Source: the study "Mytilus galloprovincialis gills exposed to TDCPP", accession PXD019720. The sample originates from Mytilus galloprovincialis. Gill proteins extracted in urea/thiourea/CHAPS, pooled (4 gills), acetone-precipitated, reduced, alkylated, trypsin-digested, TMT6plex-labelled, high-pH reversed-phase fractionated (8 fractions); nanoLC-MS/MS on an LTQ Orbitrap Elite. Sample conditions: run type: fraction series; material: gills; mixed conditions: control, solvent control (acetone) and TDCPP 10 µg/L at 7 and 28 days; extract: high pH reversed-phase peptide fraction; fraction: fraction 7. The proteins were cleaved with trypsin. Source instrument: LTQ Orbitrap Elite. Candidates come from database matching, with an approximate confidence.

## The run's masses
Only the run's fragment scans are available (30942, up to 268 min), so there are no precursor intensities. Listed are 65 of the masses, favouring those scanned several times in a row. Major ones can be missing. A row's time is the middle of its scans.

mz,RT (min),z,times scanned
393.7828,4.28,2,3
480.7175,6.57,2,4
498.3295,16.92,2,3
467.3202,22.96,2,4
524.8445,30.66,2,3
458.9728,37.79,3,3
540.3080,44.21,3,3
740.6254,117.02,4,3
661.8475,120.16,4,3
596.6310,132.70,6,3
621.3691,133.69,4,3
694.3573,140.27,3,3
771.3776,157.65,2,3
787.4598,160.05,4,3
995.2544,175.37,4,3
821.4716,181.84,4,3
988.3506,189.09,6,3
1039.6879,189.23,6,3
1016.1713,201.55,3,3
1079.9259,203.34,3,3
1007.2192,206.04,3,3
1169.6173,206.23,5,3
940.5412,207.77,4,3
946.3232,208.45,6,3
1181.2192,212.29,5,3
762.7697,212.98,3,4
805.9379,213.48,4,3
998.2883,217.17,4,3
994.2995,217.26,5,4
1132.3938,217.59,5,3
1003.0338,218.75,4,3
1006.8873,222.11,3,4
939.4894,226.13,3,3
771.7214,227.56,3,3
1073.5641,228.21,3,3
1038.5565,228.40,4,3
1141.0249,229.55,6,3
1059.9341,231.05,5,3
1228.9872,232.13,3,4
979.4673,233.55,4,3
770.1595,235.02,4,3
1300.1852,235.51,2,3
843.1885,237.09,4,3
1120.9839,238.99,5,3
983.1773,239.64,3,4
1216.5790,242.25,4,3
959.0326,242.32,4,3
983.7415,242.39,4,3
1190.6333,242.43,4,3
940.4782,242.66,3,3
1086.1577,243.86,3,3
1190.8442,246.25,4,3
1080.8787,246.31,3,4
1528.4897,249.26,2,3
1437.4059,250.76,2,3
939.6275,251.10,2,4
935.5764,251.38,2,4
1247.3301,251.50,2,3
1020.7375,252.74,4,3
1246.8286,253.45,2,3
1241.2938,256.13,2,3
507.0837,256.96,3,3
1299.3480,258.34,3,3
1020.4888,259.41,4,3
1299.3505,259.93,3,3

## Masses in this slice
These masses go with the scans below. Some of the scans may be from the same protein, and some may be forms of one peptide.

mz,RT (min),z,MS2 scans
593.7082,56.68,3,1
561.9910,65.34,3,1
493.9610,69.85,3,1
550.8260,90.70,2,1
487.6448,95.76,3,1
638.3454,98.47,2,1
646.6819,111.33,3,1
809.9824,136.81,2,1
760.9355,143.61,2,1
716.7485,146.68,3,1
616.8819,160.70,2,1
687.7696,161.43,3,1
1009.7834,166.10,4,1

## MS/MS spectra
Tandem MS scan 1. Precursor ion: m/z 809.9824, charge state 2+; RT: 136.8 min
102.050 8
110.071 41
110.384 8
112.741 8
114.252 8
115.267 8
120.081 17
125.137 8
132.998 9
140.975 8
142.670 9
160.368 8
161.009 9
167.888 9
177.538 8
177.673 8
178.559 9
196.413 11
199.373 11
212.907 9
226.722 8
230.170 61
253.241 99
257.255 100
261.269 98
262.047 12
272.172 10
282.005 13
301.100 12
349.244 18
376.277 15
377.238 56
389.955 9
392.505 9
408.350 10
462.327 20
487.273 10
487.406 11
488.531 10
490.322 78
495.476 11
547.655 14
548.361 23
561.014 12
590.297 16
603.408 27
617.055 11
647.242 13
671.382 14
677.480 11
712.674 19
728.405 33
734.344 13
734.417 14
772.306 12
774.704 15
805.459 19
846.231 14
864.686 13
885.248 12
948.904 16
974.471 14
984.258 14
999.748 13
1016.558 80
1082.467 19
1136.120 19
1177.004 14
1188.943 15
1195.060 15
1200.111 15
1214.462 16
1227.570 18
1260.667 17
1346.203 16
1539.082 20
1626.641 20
Sequence: [TMT6plex]-FLIPNAGEATK[TMT6plex]
Probability correct: 0.90
From: TBC1 domain-containing protein (MGAL_10B048525, A0A8B6EFH0)
Interpreted peaks: 120.081: F immonium; 230.170: tag ion; 349.244: a1; 376.277: y1; 377.238: b1; 462.327: a2; 490.322: b2; 548.361: y3; 603.408: b3; 734.417: y5; 805.459: y6; 1016.558: y8

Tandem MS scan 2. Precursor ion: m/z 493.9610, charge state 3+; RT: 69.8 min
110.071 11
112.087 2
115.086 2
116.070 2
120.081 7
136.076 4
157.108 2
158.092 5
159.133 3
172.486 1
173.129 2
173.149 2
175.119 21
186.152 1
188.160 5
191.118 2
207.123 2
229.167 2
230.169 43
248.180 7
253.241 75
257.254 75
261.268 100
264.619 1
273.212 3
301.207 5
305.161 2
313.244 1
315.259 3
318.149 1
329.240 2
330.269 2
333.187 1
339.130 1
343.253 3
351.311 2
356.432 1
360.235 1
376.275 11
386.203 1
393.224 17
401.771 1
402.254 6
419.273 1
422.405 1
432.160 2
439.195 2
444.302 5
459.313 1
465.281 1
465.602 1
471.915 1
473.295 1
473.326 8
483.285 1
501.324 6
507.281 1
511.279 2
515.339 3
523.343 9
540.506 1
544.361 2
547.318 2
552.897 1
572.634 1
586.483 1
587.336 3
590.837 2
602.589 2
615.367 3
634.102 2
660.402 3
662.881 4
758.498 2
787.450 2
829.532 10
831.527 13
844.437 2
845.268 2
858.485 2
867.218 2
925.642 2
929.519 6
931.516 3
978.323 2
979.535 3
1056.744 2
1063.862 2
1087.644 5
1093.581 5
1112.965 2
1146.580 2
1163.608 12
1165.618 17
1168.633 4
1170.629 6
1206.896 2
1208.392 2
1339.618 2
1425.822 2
Sequence: [TMT6plex]-ATVNK[TMT6plex]DAFR
Probability correct: 0.90
From: 60S ribosomal protein L27 (MGAL_10B017705, A0A8B6CM15)
Interpreted peaks: 112.087: R-NH3 immonium; 120.081: F immonium; 157.108: y1-H2O; 158.092: y1-NH3; 175.119: y1; 230.169: tag ion; 273.212: a1; 301.207: b1; 305.161: y2-NH3; 393.224: y3; 402.254: b2; 473.326: a3; 501.324: b3; 615.367: b4; 1087.644: b6

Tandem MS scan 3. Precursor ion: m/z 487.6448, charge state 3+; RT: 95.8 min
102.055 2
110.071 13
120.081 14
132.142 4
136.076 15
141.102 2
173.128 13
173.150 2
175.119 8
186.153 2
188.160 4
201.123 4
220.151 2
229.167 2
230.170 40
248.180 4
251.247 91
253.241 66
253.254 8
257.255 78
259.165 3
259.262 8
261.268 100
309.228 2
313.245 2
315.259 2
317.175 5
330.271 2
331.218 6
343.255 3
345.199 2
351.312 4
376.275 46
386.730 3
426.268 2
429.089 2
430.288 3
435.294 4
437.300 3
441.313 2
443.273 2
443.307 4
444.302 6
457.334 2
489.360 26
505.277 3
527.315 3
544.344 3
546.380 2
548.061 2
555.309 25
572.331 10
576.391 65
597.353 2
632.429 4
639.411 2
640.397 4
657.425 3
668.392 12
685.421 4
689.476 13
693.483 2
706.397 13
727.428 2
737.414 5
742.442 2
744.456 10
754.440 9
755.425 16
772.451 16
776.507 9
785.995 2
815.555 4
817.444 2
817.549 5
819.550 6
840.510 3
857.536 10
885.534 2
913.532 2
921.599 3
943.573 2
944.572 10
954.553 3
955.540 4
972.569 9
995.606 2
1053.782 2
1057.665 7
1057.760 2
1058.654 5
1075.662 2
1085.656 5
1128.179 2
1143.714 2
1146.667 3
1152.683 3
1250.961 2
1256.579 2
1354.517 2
Sequence: [TMT6plex]-RGELSLSLK[TMT6plex]
Probability correct: 0.99
From: Guanine nucleotide exchange factor VAV (MGAL_10B020369, A0A8B6GFJ4)
Interpreted peaks: 102.055: E immonium; 230.170: tag ion; 376.275: y1; 386.730: b5(2+); 426.268: b2-NH3; 443.273: b6(2+); 489.360: y2; 544.344: a3; 555.309: b3-NH3; 572.331: b3; 576.391: y3; 657.425: a4; 668.392: b4-NH3; 685.421: b4; 689.476: y4; 744.456: a5; 754.440: b5-H2O; 755.425: b5-NH3; 772.451: b5; 776.507: y5; 857.536: a6; 885.534: b6; 944.572: a7; 954.553: b7-H2O; 955.540: b7-NH3; 972.569: b7; 1075.662: y8; 1085.656: b8

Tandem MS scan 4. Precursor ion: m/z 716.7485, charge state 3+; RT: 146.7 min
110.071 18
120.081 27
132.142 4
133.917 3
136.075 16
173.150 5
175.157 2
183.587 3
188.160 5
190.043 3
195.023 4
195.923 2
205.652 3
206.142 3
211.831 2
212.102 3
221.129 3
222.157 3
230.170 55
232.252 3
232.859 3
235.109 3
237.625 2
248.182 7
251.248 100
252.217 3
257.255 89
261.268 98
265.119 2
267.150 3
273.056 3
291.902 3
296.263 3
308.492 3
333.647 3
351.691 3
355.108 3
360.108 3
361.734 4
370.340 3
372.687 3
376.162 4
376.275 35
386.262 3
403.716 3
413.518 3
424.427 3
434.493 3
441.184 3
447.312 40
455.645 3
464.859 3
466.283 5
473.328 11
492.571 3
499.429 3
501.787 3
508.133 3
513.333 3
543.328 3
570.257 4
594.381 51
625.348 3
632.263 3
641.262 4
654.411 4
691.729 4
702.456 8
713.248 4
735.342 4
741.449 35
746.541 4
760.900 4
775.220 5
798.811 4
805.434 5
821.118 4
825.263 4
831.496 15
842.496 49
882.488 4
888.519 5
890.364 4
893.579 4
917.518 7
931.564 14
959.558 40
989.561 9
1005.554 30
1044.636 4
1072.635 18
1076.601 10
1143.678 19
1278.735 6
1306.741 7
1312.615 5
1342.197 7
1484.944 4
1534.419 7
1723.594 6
Sequence: [TMT6plex]-K[TMT6plex]DEQIAYTFFAK[TMT6plex]
Probability correct: 0.99
From: Guanine nucleotide exchange factor VAV (MGAL_10B020369, A0A8B6GFJ4)
Interpreted peaks: 120.081: F immonium; 136.075: Y immonium; 230.170: tag ion; 376.275: y1; 447.312: y2; 594.381: y3; 702.456: b2; 741.449: y4; 831.496: b3; 842.496: y5; 931.564: a4; 959.558: b4; 1005.554: y6; 1072.635: b5; 1076.601: y7; 1143.678: b6; 1306.741: b7

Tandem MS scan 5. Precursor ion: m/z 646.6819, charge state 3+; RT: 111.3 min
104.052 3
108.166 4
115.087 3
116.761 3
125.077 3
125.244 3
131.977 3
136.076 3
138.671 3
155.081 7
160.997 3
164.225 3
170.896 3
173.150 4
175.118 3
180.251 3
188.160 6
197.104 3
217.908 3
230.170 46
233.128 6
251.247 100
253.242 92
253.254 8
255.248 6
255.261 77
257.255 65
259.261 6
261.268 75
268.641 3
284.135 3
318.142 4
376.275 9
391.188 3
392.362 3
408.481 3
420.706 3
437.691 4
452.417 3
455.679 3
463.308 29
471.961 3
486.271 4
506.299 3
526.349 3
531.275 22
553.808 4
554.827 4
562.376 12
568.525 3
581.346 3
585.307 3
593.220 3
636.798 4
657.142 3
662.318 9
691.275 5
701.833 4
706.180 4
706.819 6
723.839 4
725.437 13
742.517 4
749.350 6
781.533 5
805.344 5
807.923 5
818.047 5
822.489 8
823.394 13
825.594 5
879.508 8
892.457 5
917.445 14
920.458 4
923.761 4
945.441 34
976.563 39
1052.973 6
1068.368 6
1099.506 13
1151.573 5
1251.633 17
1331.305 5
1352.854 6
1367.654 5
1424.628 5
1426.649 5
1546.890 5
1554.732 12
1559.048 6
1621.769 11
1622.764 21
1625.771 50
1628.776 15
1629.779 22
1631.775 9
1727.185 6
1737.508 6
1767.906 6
Sequence: [TMT6plex]-WDMSGRPGPYVSK[TMT6plex]
Probability correct: 0.99
From: Uncharacterized protein (MGAL_10B021404, A0A8B6H4Z9)
Interpreted peaks: 104.052: M immonium; 136.076: Y immonium; 230.170: tag ion; 376.275: y1; 463.308: y2; 531.275: b2; 562.376: y3; 662.318: b3; 725.437: y4; 749.350: b4; 822.489: y5; 879.508: y6; 945.441: b6-NH3; 976.563: y7; 1099.506: b8-NH3

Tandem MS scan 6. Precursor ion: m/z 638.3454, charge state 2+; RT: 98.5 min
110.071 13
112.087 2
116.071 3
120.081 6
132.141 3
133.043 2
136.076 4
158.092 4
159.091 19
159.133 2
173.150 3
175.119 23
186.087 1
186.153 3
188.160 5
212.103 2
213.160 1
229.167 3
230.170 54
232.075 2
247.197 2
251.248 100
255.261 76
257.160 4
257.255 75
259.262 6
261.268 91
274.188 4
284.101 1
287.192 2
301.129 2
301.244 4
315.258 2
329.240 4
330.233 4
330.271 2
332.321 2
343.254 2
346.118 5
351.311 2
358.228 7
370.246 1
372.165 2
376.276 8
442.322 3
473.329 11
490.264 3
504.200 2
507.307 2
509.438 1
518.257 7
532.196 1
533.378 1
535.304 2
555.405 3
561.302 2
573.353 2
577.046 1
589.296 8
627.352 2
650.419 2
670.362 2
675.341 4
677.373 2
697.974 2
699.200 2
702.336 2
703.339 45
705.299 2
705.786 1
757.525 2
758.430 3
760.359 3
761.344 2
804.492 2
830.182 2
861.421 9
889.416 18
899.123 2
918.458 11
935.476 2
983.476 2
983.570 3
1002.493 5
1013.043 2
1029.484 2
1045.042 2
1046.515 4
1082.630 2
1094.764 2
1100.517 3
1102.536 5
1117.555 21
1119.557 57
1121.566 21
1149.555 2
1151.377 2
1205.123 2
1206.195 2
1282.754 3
Sequence: [TMT6plex]-QC[Carbamidomethyl]ANWLVR
Probability correct: 0.99
From: Guanine nucleotide exchange factor VAV (MGAL_10B020369, A0A8B6GFJ4)
Interpreted peaks: 112.087: R-NH3 immonium; 133.043: C(cam) immonium; 158.092: y1-NH3; 159.091: W immonium; 175.119: y1; 230.170: tag ion; 257.160: y2-NH3; 274.188: y2; 330.233: a1; 358.228: b1; 370.246: y3-NH3; 490.264: a2; 518.257: b2; 561.302: a3; 573.353: y4; 589.296: b3; 670.362: y5-NH3; 675.341: a4; 703.339: b4; 758.430: y6; 861.421: a5; 889.416: b5; 918.458: y7; 1002.493: b6

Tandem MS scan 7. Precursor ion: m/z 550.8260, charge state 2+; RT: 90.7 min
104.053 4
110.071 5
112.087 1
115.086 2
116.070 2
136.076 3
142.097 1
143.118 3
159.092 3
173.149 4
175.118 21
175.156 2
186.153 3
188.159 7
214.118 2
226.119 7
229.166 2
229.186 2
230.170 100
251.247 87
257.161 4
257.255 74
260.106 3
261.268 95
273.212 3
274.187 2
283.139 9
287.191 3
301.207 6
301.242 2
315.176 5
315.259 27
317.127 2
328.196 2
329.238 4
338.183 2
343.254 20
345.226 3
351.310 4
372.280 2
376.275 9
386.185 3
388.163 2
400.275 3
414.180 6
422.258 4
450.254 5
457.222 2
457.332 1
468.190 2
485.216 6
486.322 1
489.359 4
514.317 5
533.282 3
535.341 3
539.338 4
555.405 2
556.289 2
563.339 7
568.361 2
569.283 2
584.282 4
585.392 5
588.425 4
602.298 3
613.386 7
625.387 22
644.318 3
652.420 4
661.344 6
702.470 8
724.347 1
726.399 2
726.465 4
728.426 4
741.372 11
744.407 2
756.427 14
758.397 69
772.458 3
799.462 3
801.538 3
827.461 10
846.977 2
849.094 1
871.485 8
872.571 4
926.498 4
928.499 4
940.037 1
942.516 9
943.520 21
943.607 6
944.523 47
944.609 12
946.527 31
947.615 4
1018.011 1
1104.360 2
Sequence: [TMT6plex]-LPQGMAVR
Probability correct: 0.99
From: Uncharacterized protein (MGAL_10B021404, A0A8B6H4Z9)
Interpreted peaks: 104.053: M immonium; 112.087: R-NH3 immonium; 175.118: y1; 230.170: tag ion; 257.161: y2-NH3; 260.106: GMA internal; 274.187: y2; 283.139: PQG internal; 315.259: a1; 317.127: QGM internal; 328.196: y3-NH3; 343.254: b1; 345.226: y3; 388.163: QGMA internal; 414.180: PQGM internal; 485.216: PQGMA internal; 533.282: y5; 568.361: b3; 584.282: PQGMAV internal; 625.387: b4; 644.318: y6-NH3; 661.344: y6; 728.426: a5; 741.372: y7-NH3; 756.427: b5; 758.397: y7; 827.461: b6

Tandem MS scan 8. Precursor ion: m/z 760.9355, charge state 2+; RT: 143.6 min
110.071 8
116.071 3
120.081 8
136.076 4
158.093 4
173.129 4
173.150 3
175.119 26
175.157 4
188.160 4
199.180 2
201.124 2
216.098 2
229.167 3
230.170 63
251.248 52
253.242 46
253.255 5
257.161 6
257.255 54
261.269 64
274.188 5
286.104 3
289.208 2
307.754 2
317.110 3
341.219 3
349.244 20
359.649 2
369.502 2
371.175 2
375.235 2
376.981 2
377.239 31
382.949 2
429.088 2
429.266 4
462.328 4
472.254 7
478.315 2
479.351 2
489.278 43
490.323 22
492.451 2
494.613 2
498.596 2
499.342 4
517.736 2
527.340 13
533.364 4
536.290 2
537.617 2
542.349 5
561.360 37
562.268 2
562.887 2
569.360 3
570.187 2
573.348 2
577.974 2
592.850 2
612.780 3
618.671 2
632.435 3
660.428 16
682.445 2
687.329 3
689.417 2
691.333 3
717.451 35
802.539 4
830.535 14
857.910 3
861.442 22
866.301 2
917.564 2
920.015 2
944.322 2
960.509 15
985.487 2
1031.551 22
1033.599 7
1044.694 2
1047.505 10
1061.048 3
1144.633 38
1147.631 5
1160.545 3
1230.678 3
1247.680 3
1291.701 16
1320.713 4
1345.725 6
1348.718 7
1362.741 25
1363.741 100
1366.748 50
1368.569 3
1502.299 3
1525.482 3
Sequence: [TMT6plex]-FLAVGLSDNTVR
Probability correct: 0.99
From: Splicing factor 3B subunit 3 (MGAL_10B030098, A0A8B6HHU2)
Interpreted peaks: 120.081: F immonium; 158.093: y1-NH3; 175.119: y1; 230.170: tag ion; 257.161: y2-NH3; 274.188: y2; 317.110: SDN internal; 341.219: LAVG internal; 349.244: a1; 375.235: y3; 377.239: b1; 462.328: a2; 472.254: y4-NH3; 489.278: y4; 490.323: b2; 533.364: a3; 561.360: b3; 632.435: a4; 660.428: b4; 691.333: y6; 717.451: b5; 802.539: a6; 830.535: b6; 861.442: y8; 917.564: b7; 960.509: y9; 1031.551: y10; 1144.633: y11; 1247.680: b10

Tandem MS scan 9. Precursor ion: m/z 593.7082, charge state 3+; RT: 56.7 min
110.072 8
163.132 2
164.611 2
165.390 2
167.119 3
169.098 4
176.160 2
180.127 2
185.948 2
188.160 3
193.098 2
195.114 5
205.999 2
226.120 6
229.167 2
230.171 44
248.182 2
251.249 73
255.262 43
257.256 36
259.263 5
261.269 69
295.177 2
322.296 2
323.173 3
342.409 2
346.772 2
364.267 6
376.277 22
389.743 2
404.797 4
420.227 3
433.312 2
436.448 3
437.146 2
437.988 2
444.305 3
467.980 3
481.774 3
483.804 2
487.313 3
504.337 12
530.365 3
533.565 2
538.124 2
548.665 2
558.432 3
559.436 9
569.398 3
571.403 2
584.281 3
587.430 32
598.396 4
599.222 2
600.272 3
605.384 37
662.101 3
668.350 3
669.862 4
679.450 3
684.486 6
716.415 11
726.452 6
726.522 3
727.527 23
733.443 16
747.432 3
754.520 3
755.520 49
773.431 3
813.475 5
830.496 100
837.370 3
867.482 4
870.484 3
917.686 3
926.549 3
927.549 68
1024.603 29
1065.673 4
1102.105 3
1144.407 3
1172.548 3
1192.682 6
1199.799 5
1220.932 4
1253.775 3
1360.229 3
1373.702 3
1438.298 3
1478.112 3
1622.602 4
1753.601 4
Sequence: [TMT6plex]-K[TMT6plex]PAPPPQTQK[TMT6plex]
Probability correct: 0.99
From: RNA-binding protein 4 (MGAL_10B084481, A0A8B6FIE8)
Interpreted peaks: 167.119: PP-CO internal; 169.098: PA internal; 180.127: y1-NH3(2+); 195.114: PP internal; 226.120: PQ internal; 230.171: tag ion; 323.173: PPQ internal; 376.277: y1; 420.227: PPPQ internal; 487.313: y2-NH3; 504.337: y2; 559.436: a1; 587.430: b1; 605.384: y3; 684.486: b2; 716.415: y4-NH3; 727.527: a3; 733.443: y4; 755.520: b3; 813.475: y5-NH3; 830.496: y5; 927.549: y6; 1024.603: y7; 1192.682: y9

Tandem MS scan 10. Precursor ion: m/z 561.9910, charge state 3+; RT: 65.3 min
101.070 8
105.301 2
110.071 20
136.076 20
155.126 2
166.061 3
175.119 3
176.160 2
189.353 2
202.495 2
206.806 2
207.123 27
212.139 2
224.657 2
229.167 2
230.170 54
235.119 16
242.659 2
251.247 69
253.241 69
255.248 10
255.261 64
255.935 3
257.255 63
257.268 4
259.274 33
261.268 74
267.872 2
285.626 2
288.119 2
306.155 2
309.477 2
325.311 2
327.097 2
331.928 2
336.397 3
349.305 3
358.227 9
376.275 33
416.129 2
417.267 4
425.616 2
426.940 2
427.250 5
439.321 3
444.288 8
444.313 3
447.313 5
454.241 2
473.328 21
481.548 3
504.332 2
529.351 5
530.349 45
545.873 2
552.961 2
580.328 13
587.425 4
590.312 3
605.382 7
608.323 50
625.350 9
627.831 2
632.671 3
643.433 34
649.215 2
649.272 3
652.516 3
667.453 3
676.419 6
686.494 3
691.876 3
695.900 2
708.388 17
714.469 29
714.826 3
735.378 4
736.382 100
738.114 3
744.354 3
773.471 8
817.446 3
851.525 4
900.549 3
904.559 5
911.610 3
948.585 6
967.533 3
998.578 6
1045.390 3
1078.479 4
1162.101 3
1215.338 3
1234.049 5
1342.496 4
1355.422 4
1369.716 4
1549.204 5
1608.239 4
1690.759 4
Sequence: [TMT6plex]-QSYQPHALGPK[TMT6plex]
Probability correct: 0.99
From: Uncharacterized protein (MGAL_10B021404, A0A8B6H4Z9)
Interpreted peaks: 101.070: Q immonium; 110.071: H immonium; 136.076: Y immonium; 230.170: tag ion; 306.155: PHA internal; 358.227: b1; 376.275: y1; 417.267: a2; 427.250: b2-H2O; 473.328: y2; 530.349: y3; 580.328: a3; 590.312: b3-H2O; 608.323: b3; 643.433: y4; 708.388: a4; 714.469: y5; 736.382: b4; 851.525: y6; 948.585: y7

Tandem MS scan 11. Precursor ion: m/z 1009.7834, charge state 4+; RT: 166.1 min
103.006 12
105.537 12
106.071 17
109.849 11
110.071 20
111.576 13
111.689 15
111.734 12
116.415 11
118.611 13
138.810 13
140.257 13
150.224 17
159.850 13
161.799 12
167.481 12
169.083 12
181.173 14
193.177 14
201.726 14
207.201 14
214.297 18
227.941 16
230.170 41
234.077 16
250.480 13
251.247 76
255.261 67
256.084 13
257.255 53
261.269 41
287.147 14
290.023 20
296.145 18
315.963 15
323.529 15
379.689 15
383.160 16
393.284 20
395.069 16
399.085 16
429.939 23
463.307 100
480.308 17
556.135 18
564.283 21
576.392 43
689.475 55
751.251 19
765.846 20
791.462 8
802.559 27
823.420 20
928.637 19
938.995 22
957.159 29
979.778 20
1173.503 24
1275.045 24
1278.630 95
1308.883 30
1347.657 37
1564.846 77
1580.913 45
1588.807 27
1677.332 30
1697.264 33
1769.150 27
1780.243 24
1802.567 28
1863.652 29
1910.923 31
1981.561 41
Sequence: unknown

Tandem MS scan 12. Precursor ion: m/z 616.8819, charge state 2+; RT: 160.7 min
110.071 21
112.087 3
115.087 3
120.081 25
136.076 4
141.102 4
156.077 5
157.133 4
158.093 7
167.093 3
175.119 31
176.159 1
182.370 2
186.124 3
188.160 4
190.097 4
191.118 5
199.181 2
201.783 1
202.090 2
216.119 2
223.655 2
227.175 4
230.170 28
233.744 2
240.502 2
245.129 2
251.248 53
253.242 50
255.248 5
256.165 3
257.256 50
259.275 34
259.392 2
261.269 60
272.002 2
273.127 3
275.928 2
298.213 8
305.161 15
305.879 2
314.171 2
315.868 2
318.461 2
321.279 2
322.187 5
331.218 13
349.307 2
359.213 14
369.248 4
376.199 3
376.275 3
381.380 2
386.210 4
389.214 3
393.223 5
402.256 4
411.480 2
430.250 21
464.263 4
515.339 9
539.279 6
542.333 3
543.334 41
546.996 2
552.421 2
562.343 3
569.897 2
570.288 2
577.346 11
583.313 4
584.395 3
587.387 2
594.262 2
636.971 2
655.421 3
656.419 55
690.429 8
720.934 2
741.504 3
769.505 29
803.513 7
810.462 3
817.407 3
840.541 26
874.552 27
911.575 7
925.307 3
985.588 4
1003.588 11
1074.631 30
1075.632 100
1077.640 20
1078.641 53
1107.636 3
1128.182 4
Sequence: [TMT6plex]-EAIILAAFR
Probability correct: 0.99
From: Guanine nucleotide exchange factor VAV (MGAL_10B020369, A0A8B6GFJ4)
Interpreted peaks: 112.087: R-NH3 immonium; 120.081: F immonium; 158.093: y1-NH3; 175.119: y1; 230.170: tag ion; 256.165: LAA internal; 298.213: AII internal; 305.161: y2-NH3; 322.187: y2; 331.218: a1; 359.213: b1; 369.248: ILAA internal; 376.199: y3-NH3; 393.223: y3; 430.250: b2; 464.263: y4; 515.339: a3; 543.334: b3; 577.346: y5; 656.419: b4; 690.429: y6; 741.504: a5; 769.505: b5; 803.513: y7; 840.541: b6; 874.552: y8; 911.575: b7

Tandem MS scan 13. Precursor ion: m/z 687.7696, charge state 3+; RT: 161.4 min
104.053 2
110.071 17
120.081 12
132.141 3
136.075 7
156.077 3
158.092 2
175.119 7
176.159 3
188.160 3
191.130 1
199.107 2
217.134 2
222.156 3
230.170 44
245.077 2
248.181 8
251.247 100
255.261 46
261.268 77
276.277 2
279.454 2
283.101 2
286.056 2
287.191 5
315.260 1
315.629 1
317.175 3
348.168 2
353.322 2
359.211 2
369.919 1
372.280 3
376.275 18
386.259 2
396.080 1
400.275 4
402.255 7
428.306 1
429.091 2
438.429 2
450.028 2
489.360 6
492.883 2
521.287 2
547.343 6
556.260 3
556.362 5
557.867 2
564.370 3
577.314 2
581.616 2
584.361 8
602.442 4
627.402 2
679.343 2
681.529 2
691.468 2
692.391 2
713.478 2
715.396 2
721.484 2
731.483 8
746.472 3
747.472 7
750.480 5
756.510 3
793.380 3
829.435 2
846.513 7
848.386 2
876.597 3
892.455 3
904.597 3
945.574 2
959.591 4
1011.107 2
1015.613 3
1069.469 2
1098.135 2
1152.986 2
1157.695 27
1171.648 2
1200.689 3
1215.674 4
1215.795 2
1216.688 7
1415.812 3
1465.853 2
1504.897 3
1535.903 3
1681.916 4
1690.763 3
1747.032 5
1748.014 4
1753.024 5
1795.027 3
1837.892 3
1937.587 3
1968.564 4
Sequence: [TMT6plex]-GLFK[TMT6plex]PTIDELIK[TMT6plex]
Probability correct: 0.99
From: Uncharacterized protein (AM593_00865, A0A3L5TT67)
Interpreted peaks: 120.081: F immonium; 230.170: tag ion; 287.191: b1; 372.280: a2; 376.275: y1; 400.275: b2; 489.360: y2; 547.343: b3; 602.442: y3; 713.478: y4-H2O; 731.483: y4; 846.513: y5; 904.597: b4; 959.591: y6; 1157.695: y8; 1215.795: b7

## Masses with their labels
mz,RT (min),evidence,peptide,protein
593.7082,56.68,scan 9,[TMT6plex]-K[TMT6plex]PAPPPQTQK[TMT6plex],RNA-binding protein 4 (A0A8B6FIE8)
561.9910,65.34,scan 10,[TMT6plex]-QSYQPHALGPK[TMT6plex],Uncharacterized protein (A0A8B6H4Z9)
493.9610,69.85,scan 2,[TMT6plex]-ATVNK[TMT6plex]DAFR,60S ribosomal protein L27 (A0A8B6CM15)
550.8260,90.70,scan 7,[TMT6plex]-LPQGMAVR,Uncharacterized protein (A0A8B6H4Z9)
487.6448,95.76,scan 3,[TMT6plex]-RGELSLSLK[TMT6plex],Guanine nucleotide exchange factor VAV (A0A8B6GFJ4)
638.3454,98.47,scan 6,[TMT6plex]-QC[Carbamidomethyl]ANWLVR,Guanine nucleotide exchange factor VAV (A0A8B6GFJ4)
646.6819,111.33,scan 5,[TMT6plex]-WDMSGRPGPYVSK[TMT6plex],Uncharacterized protein (A0A8B6H4Z9)
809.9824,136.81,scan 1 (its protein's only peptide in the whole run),[TMT6plex]-FLIPNAGEATK[TMT6plex],TBC1 domain-containing protein (A0A8B6EFH0) (rests on one peptide)
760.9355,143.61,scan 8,[TMT6plex]-FLAVGLSDNTVR,Splicing factor 3B subunit 3 (A0A8B6HHU2)
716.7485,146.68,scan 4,[TMT6plex]-K[TMT6plex]DEQIAYTFFAK[TMT6plex],Guanine nucleotide exchange factor VAV (A0A8B6GFJ4)
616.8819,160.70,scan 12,[TMT6plex]-EAIILAAFR,Guanine nucleotide exchange factor VAV (A0A8B6GFJ4)
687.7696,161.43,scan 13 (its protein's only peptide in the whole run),[TMT6plex]-GLFK[TMT6plex]PTIDELIK[TMT6plex],Uncharacterized protein (A0A3L5TT67) (rests on one peptide)
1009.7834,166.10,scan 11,unlabelled,-

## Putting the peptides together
- Scans 3, 4, 6 and 12: 4 peptides of Guanine nucleotide exchange factor VAV (MGAL_10B020369, A0A8B6GFJ4). These scans cover residues 7-14, 469-477, 502-513 and 760-768 of its 899 residues.
- Scans 5, 7 and 10: 3 peptides of Uncharacterized protein (MGAL_10B021404, A0A8B6H4Z9). These scans cover residues 141-153, 205-215 and 440-447 of its 449 residues.